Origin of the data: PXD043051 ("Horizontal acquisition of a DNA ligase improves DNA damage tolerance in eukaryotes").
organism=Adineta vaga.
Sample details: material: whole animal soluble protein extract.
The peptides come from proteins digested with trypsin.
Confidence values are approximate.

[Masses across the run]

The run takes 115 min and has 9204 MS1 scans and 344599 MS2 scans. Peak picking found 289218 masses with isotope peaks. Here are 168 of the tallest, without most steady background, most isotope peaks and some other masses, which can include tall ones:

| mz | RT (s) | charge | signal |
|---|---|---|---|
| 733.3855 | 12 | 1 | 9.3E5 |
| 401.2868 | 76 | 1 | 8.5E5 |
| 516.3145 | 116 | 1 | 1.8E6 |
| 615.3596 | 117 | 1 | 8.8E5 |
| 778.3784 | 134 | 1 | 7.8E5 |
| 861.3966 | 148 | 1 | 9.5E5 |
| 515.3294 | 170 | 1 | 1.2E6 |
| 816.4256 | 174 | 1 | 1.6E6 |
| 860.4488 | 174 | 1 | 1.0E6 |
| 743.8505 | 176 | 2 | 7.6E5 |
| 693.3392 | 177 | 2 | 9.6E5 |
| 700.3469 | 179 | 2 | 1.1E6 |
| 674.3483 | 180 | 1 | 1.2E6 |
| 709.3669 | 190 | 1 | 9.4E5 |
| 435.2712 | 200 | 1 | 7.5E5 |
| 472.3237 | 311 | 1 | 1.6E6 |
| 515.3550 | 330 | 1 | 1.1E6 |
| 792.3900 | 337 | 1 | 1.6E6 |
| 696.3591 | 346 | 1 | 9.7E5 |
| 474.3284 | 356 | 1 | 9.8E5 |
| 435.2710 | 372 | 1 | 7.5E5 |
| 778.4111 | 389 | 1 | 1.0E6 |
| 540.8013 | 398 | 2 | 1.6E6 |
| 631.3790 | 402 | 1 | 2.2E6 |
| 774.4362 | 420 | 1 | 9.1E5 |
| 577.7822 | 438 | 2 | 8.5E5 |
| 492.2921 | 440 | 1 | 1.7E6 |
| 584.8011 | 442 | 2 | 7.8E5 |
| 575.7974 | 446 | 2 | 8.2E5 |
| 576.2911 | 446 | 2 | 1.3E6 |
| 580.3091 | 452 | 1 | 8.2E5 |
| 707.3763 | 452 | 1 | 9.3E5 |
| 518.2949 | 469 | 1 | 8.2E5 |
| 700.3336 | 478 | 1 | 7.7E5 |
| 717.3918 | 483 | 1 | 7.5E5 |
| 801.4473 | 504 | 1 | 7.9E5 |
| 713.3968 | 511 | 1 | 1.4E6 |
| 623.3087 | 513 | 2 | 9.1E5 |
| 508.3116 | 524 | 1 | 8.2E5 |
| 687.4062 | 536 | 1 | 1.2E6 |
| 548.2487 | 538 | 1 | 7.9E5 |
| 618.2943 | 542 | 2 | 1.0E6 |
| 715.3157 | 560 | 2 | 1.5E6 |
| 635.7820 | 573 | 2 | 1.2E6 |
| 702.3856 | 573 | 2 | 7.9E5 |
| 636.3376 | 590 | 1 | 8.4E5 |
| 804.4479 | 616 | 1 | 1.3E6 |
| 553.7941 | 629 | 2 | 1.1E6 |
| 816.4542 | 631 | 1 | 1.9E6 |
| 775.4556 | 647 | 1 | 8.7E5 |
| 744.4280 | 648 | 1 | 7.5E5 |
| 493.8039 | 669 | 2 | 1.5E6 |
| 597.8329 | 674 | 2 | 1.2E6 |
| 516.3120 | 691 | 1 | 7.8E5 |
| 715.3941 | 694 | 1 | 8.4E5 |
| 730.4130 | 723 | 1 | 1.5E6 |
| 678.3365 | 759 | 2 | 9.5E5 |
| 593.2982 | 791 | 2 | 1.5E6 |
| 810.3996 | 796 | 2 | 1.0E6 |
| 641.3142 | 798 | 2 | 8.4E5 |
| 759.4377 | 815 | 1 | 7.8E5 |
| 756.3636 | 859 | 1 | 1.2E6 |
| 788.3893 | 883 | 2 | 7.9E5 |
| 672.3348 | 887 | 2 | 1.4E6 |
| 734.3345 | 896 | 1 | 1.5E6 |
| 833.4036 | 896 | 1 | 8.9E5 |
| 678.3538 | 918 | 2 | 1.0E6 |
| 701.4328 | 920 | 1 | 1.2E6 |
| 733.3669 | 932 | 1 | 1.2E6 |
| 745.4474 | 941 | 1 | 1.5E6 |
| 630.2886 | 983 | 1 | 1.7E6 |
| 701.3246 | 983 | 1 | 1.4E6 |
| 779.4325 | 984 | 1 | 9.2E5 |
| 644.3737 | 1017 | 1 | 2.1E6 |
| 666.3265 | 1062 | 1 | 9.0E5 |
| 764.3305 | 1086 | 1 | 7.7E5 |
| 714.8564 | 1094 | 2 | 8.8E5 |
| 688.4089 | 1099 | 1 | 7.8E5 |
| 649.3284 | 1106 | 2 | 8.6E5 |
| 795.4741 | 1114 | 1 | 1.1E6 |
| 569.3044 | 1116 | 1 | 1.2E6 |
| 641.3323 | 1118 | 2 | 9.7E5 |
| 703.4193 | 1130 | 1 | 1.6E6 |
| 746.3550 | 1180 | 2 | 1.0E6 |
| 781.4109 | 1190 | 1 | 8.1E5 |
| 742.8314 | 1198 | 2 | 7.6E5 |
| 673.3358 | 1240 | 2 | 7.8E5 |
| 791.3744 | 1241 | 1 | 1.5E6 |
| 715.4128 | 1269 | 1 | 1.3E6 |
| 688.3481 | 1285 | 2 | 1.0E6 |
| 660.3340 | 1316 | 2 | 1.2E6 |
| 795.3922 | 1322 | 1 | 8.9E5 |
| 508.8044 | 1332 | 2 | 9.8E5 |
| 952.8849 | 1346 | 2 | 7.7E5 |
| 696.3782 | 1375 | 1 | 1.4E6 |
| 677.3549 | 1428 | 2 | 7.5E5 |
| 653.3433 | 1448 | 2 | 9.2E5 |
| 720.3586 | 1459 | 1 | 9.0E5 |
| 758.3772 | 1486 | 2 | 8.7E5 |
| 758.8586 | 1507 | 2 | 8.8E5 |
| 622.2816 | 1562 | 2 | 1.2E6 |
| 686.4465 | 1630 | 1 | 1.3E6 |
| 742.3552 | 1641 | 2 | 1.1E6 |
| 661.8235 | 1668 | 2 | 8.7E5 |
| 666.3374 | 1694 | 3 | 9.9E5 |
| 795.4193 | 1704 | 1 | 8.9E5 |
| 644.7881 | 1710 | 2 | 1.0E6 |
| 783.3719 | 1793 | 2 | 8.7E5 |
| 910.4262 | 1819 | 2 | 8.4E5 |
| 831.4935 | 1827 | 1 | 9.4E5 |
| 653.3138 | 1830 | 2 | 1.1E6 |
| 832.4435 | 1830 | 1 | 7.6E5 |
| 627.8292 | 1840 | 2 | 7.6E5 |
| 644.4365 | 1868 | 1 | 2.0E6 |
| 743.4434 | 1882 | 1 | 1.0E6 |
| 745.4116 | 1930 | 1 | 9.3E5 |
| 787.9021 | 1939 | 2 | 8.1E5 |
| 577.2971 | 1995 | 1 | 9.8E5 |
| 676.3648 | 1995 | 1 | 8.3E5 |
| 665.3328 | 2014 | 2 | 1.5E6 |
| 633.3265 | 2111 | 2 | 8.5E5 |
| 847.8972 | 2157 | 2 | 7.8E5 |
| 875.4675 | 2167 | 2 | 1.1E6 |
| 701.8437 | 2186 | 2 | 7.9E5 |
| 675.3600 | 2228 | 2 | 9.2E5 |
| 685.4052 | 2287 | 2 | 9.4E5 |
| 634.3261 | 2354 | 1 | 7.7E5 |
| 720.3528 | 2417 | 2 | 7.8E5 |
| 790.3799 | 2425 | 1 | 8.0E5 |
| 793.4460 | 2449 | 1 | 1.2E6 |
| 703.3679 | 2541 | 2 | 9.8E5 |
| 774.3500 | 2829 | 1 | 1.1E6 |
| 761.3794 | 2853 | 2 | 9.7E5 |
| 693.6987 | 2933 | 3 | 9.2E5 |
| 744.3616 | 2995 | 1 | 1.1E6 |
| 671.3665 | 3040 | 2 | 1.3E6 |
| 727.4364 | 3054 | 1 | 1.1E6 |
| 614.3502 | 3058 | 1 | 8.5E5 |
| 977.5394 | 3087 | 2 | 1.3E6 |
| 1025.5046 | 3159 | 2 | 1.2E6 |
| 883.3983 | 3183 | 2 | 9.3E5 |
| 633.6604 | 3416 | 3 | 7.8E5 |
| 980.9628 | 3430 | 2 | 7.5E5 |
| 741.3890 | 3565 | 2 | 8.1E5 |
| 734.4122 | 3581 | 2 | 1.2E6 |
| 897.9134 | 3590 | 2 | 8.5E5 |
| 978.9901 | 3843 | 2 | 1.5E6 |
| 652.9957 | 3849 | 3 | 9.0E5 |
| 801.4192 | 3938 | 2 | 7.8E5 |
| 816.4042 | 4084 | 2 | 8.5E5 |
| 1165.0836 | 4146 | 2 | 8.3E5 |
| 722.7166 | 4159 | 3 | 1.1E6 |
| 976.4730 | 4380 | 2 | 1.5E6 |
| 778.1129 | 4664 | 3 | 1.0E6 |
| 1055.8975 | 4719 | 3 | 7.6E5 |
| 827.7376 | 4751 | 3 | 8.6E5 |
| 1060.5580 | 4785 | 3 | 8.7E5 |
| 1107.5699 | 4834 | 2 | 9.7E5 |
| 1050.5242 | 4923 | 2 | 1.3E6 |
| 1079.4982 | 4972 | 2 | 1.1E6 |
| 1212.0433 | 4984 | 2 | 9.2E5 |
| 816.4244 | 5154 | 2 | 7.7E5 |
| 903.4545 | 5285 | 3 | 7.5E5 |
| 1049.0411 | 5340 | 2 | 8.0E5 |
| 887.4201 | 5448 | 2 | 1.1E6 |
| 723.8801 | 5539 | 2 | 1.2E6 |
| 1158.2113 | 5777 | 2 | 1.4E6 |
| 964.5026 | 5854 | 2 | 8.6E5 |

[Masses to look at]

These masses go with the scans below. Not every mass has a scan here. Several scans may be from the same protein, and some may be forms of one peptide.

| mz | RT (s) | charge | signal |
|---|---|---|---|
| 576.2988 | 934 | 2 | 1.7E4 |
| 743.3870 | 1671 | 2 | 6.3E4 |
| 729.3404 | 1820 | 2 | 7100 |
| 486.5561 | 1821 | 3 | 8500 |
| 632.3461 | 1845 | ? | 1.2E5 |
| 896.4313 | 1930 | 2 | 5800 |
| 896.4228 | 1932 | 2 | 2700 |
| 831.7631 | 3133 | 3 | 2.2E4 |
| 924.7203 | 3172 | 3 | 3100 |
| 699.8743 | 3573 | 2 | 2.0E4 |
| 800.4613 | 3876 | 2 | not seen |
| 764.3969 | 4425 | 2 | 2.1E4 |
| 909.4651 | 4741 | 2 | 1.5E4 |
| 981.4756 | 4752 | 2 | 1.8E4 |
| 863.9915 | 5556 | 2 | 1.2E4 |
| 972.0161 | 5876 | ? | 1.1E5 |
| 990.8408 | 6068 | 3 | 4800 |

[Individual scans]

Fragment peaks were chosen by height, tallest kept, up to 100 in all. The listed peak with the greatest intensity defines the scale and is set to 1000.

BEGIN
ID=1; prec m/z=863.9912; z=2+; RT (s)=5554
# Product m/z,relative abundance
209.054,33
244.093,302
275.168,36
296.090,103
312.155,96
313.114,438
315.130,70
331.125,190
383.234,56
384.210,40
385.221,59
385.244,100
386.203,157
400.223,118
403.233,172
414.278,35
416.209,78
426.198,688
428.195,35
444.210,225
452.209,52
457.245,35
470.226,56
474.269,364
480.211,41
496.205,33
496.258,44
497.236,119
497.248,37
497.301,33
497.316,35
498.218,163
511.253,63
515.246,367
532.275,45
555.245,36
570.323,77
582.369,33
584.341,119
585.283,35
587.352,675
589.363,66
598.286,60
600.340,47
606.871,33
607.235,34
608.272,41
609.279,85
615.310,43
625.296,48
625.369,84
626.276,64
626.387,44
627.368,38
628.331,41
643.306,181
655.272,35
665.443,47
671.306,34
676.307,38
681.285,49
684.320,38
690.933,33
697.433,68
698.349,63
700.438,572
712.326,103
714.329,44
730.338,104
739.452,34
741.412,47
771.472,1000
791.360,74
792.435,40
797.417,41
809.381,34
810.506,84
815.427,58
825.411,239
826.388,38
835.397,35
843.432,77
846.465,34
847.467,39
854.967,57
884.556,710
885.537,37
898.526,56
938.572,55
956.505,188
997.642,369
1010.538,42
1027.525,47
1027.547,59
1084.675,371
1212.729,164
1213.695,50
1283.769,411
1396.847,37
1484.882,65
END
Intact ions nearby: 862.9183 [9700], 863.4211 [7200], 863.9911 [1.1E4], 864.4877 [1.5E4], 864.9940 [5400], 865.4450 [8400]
Interpretation: NESIAQSLIAILAQQK
P(correct): 0.99
Also possible: n/a
Identified fragments: 771.47 = y7, 884.56 = y8, 426.20 = b4-H2O, 587.35 = y5, 700.44 = y6, 313.11 = b3-H2O, 1283.77 = y12, 1084.68 = y10, 997.64 = y9, 515.25 = b5, 474.27 = y4, 244.09 = b2, 825.41 = b8-H2O, 444.21 = b4, 331.13 = b3, 956.51 = b9, 643.31 = b6, 403.23 = y3, 1212.73 = y11, 498.22 = b5-NH3, 386.20 = y3-NH3, 497.24 = b5-H2O, 400.22 = internal SIAQ, 730.34 = b7, 712.33 = b7-H2O, 385.24 = internal SLIA, 570.32 = y5-NH3, 626.28 = b6-NH3, 385.22 = y3-H2O, 1027.55 = b10, 625.30 = b6-H2O, 615.31 = a6, 826.39 = b8-NH3, 1396.85 = y13, 275.17 = y2, 457.25 = y4-NH3, 606.87 = y11++

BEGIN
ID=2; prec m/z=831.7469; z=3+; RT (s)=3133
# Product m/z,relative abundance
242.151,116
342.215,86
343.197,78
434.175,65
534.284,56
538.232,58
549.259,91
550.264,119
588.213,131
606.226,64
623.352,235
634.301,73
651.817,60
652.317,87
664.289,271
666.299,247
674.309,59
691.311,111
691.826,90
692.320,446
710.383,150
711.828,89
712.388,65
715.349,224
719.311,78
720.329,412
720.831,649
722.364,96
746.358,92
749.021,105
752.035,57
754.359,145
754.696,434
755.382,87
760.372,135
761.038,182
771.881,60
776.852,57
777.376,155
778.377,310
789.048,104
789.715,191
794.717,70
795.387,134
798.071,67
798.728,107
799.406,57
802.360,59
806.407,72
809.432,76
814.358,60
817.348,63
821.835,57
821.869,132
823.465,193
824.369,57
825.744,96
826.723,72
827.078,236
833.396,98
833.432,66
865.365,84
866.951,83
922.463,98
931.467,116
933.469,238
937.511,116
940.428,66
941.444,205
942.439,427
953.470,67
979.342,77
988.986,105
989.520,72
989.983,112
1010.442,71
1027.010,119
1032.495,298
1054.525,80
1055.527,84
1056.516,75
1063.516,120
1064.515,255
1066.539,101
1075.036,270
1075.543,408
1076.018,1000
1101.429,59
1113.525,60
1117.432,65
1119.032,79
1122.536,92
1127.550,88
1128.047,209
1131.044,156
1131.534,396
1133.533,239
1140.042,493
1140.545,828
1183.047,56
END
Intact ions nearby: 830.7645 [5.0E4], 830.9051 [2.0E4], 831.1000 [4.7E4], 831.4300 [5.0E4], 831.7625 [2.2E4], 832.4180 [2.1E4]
Interpretation: TLQSSDEDTTDHLLNLSPHEIK
P(correct): 0.99
Also possible: n/a
Identified fragments: 1076.02 = y19++, 1140.55 = y20++ isotope, 1140.04 = y20++, 1131.53 = y20-NH3++, 1032.50 = y18++, 623.35 = y5, 823.47 = y7, 1131.04 = y20-H2O++, 710.38 = y6, 937.51 = y8, 931.47 = y16++, 988.99 = y17++, 922.46 = y16-H2O++, 825.74 = prec-H2O+++, 866.95 = y15++, 343.20 = b3, 809.43 = y14++

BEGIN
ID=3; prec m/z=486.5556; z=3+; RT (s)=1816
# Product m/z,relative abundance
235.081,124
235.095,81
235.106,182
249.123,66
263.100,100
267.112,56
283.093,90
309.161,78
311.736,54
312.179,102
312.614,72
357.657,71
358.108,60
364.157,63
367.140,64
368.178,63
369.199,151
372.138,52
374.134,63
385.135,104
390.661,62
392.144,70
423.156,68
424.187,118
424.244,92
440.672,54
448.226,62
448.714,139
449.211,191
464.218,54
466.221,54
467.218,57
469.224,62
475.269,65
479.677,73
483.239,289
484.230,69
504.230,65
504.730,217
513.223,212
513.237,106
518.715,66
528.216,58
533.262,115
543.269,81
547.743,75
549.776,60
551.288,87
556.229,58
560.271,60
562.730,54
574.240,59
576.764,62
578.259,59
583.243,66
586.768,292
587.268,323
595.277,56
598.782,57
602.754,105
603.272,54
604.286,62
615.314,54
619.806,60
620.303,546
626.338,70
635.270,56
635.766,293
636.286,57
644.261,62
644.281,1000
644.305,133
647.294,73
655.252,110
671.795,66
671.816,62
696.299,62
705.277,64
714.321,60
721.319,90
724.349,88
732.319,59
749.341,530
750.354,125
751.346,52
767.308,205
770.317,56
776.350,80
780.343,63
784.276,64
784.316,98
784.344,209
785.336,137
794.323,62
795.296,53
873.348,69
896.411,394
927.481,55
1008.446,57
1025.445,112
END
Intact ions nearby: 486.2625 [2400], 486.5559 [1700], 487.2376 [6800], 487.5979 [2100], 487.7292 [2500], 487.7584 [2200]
Interpretation: GIDFEFEHNGHR
P(correct): 0.99
Also possible: n/a
Identified fragments: 644.28 = y10++, 620.30 = y5, 749.34 = y6, 896.41 = y7, 587.27 = y9++ isotope, 635.77 = y10-NH3++, 586.77 = y9++, 483.24 = y4, 369.20 = y3, 448.71 = y7++, 424.19 = internal FEF, 1025.45 = y8, 513.24 = y8++, 312.18 = y2, 392.14 = internal DFE, 504.23 = y8-H2O++, 374.13 = internal DFE-H2O, 578.26 = y9-NH3++, 732.32 = y6-NH3, 1008.45 = y8-NH3, 635.27 = y10-H2O++, 466.22 = y4-NH3, 603.27 = y5-NH3

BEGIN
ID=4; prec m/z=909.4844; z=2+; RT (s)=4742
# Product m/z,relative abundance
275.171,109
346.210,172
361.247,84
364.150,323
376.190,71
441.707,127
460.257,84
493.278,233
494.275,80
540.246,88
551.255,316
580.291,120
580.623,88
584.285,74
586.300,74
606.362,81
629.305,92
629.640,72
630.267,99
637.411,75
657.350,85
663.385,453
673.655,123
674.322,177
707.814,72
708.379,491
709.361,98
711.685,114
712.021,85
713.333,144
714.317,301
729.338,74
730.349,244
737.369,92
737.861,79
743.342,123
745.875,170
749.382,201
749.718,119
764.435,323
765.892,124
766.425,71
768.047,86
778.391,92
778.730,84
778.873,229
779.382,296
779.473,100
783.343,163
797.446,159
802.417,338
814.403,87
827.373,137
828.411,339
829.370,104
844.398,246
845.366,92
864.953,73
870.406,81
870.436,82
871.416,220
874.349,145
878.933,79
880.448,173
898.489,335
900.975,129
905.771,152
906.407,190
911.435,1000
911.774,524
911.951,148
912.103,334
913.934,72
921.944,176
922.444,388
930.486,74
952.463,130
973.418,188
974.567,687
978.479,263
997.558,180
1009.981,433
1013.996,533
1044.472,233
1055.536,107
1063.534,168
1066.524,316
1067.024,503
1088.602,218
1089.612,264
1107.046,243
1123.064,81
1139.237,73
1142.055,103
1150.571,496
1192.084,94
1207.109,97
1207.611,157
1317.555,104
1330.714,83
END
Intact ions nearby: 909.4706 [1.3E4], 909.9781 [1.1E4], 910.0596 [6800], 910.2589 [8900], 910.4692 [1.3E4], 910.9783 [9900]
Interpretation: TILC[Carbamidomethyl]NQNPLTGLFAAGK
P(correct): 0.99
Also possible: n/a
Identified fragments: 974.57 = y10, 663.39 = y7, 802.42 = y15++, 764.44 = y8, 1089.61 = y11 isotope, 844.40 = b7, 730.35 = b6, 493.28 = y5, 1088.60 = y11, 346.21 = y4, 745.88 = y14++, 713.33 = b6-NH3, 827.37 = b7-NH3, 900.98 = prec-NH3++, 275.17 = y3, 737.37 = y14-NH3++, 657.35 = y13-NH3++, 1330.71 = y13, 606.36 = y6, 584.29 = b5-H2O

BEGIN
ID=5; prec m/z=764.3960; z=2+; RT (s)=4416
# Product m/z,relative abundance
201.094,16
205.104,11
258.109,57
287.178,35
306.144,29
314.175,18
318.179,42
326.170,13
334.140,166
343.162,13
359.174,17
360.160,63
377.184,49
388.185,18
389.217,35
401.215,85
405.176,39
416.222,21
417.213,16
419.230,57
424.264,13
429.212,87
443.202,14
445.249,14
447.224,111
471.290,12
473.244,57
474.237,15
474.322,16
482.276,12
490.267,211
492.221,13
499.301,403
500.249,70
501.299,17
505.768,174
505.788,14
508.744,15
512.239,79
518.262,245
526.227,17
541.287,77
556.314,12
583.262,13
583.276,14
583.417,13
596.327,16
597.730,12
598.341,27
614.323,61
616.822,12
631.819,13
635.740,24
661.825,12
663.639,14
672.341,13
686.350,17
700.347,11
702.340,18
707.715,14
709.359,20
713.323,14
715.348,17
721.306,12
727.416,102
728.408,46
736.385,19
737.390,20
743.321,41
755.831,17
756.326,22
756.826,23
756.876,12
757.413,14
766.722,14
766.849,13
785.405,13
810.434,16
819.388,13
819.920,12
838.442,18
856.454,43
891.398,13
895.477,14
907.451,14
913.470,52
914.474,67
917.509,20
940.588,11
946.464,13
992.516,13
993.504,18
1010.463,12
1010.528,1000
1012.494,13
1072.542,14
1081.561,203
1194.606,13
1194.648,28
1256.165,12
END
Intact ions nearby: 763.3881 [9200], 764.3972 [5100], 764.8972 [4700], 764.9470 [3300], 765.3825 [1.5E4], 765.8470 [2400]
Interpretation: EGFLAPGELDPLNR
P(correct): 0.99
Also possible: n/a
Identified fragments: 1010.53 = y9, 499.30 = y4, 518.26 = b5, 490.27 = a5, 1081.56 = y10, 505.77 = y9++, 334.14 = b3, 447.22 = b4, 727.42 = y6, 429.21 = b4-H2O, 512.24 = internal PGELD, 541.29 = y10++, 500.25 = b5-H2O, 614.32 = y5, 419.23 = a4, 913.47 = y8, 856.45 = y7, 318.18 = internal GFL, 389.22 = internal GFLA, 306.14 = a3, 1194.65 = y11, 993.50 = y9-NH3, 838.44 = y7-H2O, 672.34 = b7, 992.52 = y9-H2O, 326.17 = internal LDP, 482.28 = y4-NH3

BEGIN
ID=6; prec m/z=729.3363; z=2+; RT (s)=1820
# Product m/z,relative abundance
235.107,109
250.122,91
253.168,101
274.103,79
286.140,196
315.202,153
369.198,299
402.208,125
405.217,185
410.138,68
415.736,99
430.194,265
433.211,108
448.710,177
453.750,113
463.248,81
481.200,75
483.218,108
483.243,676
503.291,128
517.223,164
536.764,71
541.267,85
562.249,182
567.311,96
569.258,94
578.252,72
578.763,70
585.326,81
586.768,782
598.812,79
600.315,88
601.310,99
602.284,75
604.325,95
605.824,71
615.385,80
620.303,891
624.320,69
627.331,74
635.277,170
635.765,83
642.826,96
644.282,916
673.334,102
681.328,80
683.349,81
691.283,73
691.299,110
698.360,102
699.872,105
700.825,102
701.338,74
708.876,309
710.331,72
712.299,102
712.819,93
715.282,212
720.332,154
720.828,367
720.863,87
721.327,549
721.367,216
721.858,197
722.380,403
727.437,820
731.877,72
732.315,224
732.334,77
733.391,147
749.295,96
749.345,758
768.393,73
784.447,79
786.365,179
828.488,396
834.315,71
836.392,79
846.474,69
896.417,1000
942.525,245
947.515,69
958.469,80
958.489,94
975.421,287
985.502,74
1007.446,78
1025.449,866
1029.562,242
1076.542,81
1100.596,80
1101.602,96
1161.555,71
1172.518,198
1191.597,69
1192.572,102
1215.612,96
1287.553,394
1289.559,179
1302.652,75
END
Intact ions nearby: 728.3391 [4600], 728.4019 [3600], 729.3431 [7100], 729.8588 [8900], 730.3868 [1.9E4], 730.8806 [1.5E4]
The same neutral mass as scan 3, in a different charge state and at about the same time. Shared peaks include scan 3's y4, y5, y6, y7, y7++, y8, y9++ and y10++.
Interpretation: GIDFEFEHNGHR
P(correct): 0.99
Also possible: n/a
Identified fragments: 896.42 = y7, 644.28 = y10++, 620.30 = y5, 1025.45 = y8, 586.77 = y9++, 749.35 = y6, 483.24 = y4, 721.33 = prec-NH3++ isotope, 1287.55 = y10, 720.83 = prec-NH3++, 369.20 = y3, 975.42 = b8, 732.32 = y6-NH3, 1172.52 = y9, 286.14 = b3, 405.22 = a4, 562.25 = b5, 448.71 = y7++, 635.28 = y10-H2O++, 720.33 = prec-H2O++, 691.30 = b6-H2O, 433.21 = b4, 700.83 = y11++, 635.77 = y10-NH3++, 1007.45 = y8-H2O, 578.25 = y9-NH3++

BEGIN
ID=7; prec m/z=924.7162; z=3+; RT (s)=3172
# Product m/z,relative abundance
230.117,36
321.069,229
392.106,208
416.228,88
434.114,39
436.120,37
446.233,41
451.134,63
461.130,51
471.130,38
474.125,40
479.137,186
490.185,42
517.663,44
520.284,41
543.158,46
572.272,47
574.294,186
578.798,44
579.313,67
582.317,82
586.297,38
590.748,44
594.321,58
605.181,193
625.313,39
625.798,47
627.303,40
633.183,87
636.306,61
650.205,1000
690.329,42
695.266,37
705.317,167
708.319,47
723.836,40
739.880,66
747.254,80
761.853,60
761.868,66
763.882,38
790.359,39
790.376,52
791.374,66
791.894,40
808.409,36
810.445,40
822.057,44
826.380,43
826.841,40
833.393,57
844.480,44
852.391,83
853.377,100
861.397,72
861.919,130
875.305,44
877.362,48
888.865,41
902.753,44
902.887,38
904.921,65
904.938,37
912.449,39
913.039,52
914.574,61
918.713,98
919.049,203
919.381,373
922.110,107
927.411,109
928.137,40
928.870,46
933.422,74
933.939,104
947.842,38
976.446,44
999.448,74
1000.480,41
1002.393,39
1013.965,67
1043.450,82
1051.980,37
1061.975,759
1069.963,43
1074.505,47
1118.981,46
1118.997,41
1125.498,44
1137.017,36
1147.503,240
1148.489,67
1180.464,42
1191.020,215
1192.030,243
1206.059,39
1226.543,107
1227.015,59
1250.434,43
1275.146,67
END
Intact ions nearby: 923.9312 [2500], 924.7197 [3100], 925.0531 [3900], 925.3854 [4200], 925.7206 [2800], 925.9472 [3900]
Interpretation: C[Carbamidomethyl]C[Carbamidomethyl]ASGNPC[Carbamidomethyl]GSAAGIC[Carbamidomethyl]LHFYDSAPSGR
P(correct): 0.99
Also possible: n/a
Identified fragments: 650.21 = b6, 1061.98 = y20++, 919.38 = prec-NH3+++ isotope, 1147.50 = y22++, 321.07 = b2, 1191.02 = y23++, 392.11 = b3, 919.05 = prec-NH3+++, 574.29 = y6, 479.14 = b4, 705.32 = y12++, 1226.54 = y24++, 918.71 = prec-H2O+++, 416.23 = y4, 633.18 = b6-NH3, 852.39 = y8, 747.25 = b7, 933.42 = y18++, 999.45 = y9, 861.40 = y16++, 904.92 = y17++, 761.85 = y13++, 790.38 = y14++, 461.13 = b4-H2O, 1250.43 = b13, 1119.00 = y21++

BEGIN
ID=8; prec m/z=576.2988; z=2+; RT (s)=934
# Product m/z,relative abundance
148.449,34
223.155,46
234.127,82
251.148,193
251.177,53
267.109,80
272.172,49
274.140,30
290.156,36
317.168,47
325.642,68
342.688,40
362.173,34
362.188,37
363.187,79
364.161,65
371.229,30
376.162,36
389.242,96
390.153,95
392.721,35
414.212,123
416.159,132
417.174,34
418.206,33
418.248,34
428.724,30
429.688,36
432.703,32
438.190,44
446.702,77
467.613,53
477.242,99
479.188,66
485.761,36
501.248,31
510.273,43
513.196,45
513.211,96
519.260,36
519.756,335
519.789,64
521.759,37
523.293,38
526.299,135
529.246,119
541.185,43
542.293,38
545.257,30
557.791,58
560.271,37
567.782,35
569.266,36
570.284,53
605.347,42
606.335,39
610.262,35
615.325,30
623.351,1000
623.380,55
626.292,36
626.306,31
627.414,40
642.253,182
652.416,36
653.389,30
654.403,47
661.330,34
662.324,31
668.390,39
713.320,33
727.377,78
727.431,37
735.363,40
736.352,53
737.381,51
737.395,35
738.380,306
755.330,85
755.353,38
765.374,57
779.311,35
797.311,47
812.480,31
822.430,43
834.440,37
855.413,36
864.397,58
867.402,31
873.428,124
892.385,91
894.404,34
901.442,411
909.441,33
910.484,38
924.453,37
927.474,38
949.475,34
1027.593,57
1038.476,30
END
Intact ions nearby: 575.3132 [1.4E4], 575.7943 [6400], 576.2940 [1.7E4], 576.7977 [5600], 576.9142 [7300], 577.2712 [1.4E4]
Interpretation: LHYDPHELK
P(correct): 0.99
Also possible: n/a
Identified fragments: 623.35 = y5, 901.44 = y7, 519.76 = y8++, 738.38 = y6, 251.15 = b2, 526.30 = y4, 416.16 = internal HYD, 414.21 = b3, 529.25 = b4, 389.24 = y3, 513.21 = internal HYDP, 892.39 = b7, 267.11 = internal HE, 446.70 = b7++, 479.19 = internal DPHE, 364.16 = internal PHE, 864.40 = a7, 223.16 = a2, 605.35 = y5-H2O, 606.34 = y5-NH3, 626.29 = b5, 567.78 = prec-NH3++, 501.25 = a4, 371.23 = y3-H2O

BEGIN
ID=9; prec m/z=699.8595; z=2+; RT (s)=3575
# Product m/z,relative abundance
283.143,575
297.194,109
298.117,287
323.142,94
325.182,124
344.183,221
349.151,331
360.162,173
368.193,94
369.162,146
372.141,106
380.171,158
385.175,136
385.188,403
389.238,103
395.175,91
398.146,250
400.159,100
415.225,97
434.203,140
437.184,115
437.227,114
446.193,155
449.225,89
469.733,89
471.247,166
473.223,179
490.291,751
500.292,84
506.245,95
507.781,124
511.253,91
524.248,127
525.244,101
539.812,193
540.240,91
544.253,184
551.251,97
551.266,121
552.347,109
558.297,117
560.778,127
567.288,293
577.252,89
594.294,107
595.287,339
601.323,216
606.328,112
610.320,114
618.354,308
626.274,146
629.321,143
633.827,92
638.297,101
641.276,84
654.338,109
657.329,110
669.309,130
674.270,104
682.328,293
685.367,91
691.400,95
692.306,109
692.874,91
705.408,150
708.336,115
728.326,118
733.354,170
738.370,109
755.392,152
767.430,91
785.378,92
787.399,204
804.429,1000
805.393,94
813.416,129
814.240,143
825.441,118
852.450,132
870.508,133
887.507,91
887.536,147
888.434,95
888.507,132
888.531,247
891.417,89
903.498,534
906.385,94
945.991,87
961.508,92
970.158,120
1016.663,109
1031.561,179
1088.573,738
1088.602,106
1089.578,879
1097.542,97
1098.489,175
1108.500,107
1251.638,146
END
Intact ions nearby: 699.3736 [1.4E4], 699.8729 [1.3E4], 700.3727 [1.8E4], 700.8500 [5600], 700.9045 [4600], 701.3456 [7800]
Interpretation: FYGQVWQTLEK
P(correct): 0.99
Also possible: n/a
Identified fragments: 804.43 = y6, 1089.58 = y9 isotope, 490.29 = y4, 1088.57 = y9, 283.14 = a2, 903.50 = y7, 595.29 = b5, 349.15 = internal YGQ, 618.35 = y5, 344.18 = internal TLE, 601.32 = y5-NH3, 787.40 = y6-NH3, 1031.56 = y8, 1251.64 = y10, 389.24 = y3, 891.42 = b7-H2O

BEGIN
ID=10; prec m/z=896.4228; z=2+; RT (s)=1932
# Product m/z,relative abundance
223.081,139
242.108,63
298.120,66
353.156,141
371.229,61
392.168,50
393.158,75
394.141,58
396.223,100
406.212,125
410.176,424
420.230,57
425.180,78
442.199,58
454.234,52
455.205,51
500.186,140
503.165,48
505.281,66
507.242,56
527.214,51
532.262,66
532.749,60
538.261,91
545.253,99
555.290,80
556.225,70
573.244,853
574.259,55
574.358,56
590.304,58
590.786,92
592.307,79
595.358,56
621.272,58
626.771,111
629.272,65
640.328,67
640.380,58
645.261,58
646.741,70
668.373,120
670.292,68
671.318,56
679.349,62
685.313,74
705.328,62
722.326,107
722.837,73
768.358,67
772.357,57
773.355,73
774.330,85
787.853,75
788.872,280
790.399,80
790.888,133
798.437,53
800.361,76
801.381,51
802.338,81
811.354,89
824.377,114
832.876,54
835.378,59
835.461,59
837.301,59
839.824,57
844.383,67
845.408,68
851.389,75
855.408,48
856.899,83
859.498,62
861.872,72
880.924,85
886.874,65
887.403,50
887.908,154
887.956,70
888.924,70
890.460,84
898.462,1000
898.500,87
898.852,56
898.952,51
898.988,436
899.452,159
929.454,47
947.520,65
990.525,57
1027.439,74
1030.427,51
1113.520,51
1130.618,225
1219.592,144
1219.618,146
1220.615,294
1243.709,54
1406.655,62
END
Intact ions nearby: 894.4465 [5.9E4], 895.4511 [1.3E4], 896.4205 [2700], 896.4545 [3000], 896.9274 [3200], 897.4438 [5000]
Interpretation: TNHGYPELNSSSVGMAK
P(correct): 0.99
Also possible: n/a
Identified fragments: 573.24 = b5, 410.18 = b4, 788.87 = y15++, 887.91 = prec-NH3++, 1219.59 = y12, 353.16 = b3, 406.21 = y4, 722.33 = b14++, 592.31 = y6, 787.85 = b15++, 393.16 = b4-NH3, 685.31 = b13-NH3++, 556.23 = b5-NH3, 670.29 = b6, 505.28 = y5, 679.35 = y7, 455.21 = internal HGYP, 392.17 = b4-H2O, 887.40 = prec-H2O++

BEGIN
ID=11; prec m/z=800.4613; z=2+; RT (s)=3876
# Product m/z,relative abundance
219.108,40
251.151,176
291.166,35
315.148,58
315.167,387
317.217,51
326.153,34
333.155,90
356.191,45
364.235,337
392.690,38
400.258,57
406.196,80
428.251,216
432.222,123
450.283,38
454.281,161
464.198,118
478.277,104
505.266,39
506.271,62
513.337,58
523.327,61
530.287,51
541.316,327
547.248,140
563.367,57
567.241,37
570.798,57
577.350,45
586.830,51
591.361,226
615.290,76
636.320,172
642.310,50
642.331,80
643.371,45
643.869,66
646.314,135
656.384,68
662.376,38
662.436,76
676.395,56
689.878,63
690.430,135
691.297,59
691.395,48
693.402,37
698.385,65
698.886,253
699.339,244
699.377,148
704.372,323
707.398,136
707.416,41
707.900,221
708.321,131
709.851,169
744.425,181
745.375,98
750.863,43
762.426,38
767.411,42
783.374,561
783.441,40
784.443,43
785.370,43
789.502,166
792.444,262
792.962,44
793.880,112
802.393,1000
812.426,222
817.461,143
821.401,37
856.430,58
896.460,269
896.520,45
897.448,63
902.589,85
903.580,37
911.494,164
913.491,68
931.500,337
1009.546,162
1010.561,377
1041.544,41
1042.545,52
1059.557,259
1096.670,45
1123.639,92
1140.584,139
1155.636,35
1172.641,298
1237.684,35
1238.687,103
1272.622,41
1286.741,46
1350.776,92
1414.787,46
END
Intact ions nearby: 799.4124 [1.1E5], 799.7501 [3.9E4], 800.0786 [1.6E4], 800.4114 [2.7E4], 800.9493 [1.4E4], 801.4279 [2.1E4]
Interpretation: SVQILQNIYSHLGK
P(correct): 0.90
Also possible: n/a
Identified fragments: 315.17 = b3, 931.50 = y8, 541.32 = y5, 704.37 = y6, 1172.64 = y10, 1059.56 = y9, 698.89 = b12++, 707.90 = y12++ isotope, 428.25 = b4, 454.28 = y4, 817.46 = y7, 707.40 = y12++, 642.33 = b11++, 913.49 = y8-H2O, 643.87 = y11++ isotope, 698.39 = y12-H2O++, 689.88 = b12-H2O++, 523.33 = b5-H2O, 400.26 = a4, 1042.55 = b9-NH3, 530.29 = y9++, 586.83 = y10++, 317.22 = y3, 643.37 = y11++, 896.52 = b8, 356.19 = internal LQN, 1041.54 = y9-H2O, 783.44 = b7, 1155.64 = y10-NH3

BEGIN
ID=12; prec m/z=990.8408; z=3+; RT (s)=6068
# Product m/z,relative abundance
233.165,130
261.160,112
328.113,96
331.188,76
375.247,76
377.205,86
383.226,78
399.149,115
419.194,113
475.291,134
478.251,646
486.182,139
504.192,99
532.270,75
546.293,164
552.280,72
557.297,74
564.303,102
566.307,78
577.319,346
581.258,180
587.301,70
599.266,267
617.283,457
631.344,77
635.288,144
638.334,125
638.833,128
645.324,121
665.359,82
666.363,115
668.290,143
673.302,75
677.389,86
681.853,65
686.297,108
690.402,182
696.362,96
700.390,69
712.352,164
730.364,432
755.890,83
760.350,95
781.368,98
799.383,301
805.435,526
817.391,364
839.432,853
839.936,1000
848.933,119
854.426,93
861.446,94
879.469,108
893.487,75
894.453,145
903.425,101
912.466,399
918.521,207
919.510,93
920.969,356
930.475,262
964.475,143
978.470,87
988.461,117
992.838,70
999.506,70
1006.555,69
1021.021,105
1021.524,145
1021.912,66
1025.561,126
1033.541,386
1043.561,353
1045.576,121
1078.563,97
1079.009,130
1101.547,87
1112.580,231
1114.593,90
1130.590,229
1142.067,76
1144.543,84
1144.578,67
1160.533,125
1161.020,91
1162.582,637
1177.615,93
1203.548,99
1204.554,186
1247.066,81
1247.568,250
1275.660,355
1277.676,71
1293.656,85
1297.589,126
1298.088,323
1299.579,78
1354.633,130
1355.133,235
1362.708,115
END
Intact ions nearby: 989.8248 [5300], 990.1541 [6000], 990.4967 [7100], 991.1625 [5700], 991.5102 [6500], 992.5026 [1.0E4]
Interpretation: ETDASLLSIISYPAFSIEDLDLVTETK
P(correct): 0.99
Also possible: n/a
Identified fragments: 839.94 = y15++ isotope, 839.43 = y15++, 478.25 = y4, 1162.58 = y10, 805.44 = y7, 617.28 = b6, 730.36 = b7, 912.47 = b9-H2O, 1033.54 = y9, 817.39 = b8, 920.97 = y16++, 1275.66 = y11, 1043.56 = b10, 577.32 = y5, 799.38 = b8-H2O, 599.27 = b6-H2O, 930.48 = b9, 1112.58 = b11-H2O, 1130.59 = b11, 918.52 = y8, 690.40 = y6, 712.35 = b7-H2O, 1021.52 = y18++ isotope, 964.48 = y17++, 486.18 = b5-H2O, 638.83 = y11++ isotope, 1025.56 = b10-H2O, 638.33 = y11++, 645.32 = internal PAFSIE, 399.15 = b4-H2O, 1362.71 = y12, 419.19 = internal SYPA, 1021.02 = y18++, 504.19 = b5, 328.11 = b3-H2O, 1177.62 = y21++, 377.21 = y3, 1293.66 = b12, 1277.68 = y23++, 1144.58 = y10-H2O, 681.85 = y12++
Likely also present: LFITSSYDATTHFESTC[Carbamidomethyl]LDILDVYR [z=3] - 261.16 = b2, 475.29 = b4, 552.28 = y4, 665.36 = y5, 1006.56 = y8

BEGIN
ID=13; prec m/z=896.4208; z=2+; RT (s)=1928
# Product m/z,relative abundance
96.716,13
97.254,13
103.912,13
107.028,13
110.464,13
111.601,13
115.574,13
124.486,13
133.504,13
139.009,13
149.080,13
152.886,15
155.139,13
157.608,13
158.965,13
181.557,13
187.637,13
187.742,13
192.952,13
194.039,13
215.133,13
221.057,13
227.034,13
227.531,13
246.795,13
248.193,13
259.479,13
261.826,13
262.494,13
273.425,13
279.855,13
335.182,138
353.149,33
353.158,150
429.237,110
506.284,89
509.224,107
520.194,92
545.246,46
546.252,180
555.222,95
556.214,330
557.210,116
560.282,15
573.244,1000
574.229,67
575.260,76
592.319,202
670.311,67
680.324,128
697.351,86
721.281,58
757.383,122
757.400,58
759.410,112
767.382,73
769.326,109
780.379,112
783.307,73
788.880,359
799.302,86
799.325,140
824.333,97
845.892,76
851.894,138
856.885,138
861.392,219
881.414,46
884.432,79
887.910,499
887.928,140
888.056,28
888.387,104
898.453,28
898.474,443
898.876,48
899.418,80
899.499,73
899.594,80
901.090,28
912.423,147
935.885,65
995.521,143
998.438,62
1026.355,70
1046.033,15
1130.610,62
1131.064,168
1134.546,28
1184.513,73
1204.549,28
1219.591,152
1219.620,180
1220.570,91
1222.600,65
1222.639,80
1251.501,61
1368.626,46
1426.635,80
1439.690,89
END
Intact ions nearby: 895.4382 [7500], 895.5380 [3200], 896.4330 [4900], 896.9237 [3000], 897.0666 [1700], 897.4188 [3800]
The same precursor as scan 10 and at about the same time. The peaks in common include that scan's b3, b5, y6, y12 and y15++.
Interpretation: TNHGYPELNSSSVGMAK
P(correct): 0.90
Also possible: n/a
Identified fragments: 573.24 = b5, 887.91 = prec-NH3++, 788.88 = y15++, 556.21 = b5-NH3, 592.32 = y6, 1219.59 = y12, 353.16 = b3, 912.42 = b8, 799.33 = b7, 555.22 = b5-H2O, 1439.69 = y14, 1426.64 = b14-NH3, 884.43 = a8, 845.89 = y16++, 545.25 = a5, 1368.63 = b13-H2O

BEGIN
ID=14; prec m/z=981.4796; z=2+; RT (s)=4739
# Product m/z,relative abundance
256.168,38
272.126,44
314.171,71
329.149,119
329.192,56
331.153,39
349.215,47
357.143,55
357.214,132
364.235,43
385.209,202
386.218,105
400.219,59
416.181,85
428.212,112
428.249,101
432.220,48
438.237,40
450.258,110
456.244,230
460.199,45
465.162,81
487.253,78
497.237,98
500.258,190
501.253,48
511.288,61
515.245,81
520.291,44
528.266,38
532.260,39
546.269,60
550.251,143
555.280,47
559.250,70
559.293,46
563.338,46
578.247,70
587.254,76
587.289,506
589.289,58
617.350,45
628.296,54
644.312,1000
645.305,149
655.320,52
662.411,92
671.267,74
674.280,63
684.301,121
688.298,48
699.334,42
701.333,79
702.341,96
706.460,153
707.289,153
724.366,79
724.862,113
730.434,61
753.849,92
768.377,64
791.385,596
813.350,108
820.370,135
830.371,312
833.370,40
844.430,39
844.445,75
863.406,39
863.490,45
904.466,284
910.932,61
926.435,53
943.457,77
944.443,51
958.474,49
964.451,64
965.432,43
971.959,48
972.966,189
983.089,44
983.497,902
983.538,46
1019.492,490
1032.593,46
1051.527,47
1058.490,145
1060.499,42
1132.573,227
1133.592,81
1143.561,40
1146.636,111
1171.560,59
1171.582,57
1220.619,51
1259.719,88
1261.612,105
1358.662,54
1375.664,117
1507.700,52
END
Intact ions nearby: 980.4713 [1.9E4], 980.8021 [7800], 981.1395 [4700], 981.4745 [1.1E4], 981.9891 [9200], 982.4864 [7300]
Interpretation: AALEAMNELDLFGSNGGPR
P(correct): 0.99
Also possible: n/a
Identified fragments: 644.31 = y7, 791.39 = y8, 587.29 = b6, 1019.49 = y10, 830.37 = b8, 904.47 = y9, 456.24 = b5, 1132.57 = y11, 385.21 = b4, 500.26 = y5, 972.97 = prec-NH3++, 1058.49 = b10, 357.21 = a4, 684.30 = b7-NH3, 1375.66 = b13, 813.35 = b8-NH3, 386.22 = y4, 1261.61 = y12, 428.25 = a5, 753.85 = y14++, 701.33 = b7, 943.46 = b9, 314.17 = internal ALE, 1171.56 = b11, 329.19 = y3, 926.44 = b9-NH3, 501.25 = y10-H2O++, 559.29 = a6, 438.24 = b5-H2O, 256.17 = b3

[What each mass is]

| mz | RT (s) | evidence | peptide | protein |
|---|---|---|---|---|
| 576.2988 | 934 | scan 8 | LHYDPHELK | Phosphorylase b kinase regulatory subunit (A0A815JM35) |
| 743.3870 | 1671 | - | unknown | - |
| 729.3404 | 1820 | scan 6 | GIDFEFEHNGHR | Phosphorylase b kinase regulatory subunit (A0A815JM35) |
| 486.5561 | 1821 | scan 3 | GIDFEFEHNGHR | Phosphorylase b kinase regulatory subunit (A0A815JM35) |
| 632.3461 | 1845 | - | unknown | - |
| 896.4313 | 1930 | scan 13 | TNHGYPELNSSSVGMAK | Phosphorylase b kinase regulatory subunit (A0A815JM35) |
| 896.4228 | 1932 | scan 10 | TNHGYPELNSSSVGMAK | Phosphorylase b kinase regulatory subunit (A0A815JM35) |
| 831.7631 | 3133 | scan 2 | TLQSSDEDTTDHLLNLSPHEIK | Phosphorylase b kinase regulatory subunit (A0A815JM35) |
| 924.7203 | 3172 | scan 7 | C[Carbamidomethyl]C[Carbamidomethyl]ASGNPC[Carbamidomethyl]GSAAGIC[Carbamidomethyl]LHFYDSAPSGR | Phosphorylase b kinase regulatory subunit (A0A815JM35) |
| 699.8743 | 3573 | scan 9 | FYGQVWQTLEK | Phosphorylase b kinase regulatory subunit (A0A815JM35) |
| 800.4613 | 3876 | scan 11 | SVQILQNIYSHLGK | a variant or close relative of Phosphorylase b kinase regulatory subunit (A0A815JM35) |
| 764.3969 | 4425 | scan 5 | EGFLAPGELDPLNR | Phosphorylase b kinase regulatory subunit (A0A815JM35) |
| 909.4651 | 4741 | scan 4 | TILC[Carbamidomethyl]NQNPLTGLFAAGK | Phosphorylase b kinase regulatory subunit (A0A815JM35) |
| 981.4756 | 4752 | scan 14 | AALEAMNELDLFGSNGGPR | Phosphorylase b kinase regulatory subunit (A0A815JM35) |
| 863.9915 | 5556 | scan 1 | NESIAQSLIAILAQQK | Phosphorylase b kinase regulatory subunit (A0A815JM35) |
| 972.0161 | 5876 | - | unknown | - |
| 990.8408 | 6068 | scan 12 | ETDASLLSIISYPAFSIEDLDLVTETK | a variant or close relative of Phosphorylase b kinase regulatory subunit (A0A815JM35) |

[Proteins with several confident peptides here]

- Scans 1, 2, 3, 4, 5, 6, 7, 8, 9, 10, 11, 12, 13 and 14: 12 peptides of Phosphorylase b kinase regulatory subunit (XAT740_LOCUS33185, A0A815JM35, Adineta ricciae) or of its close relatives.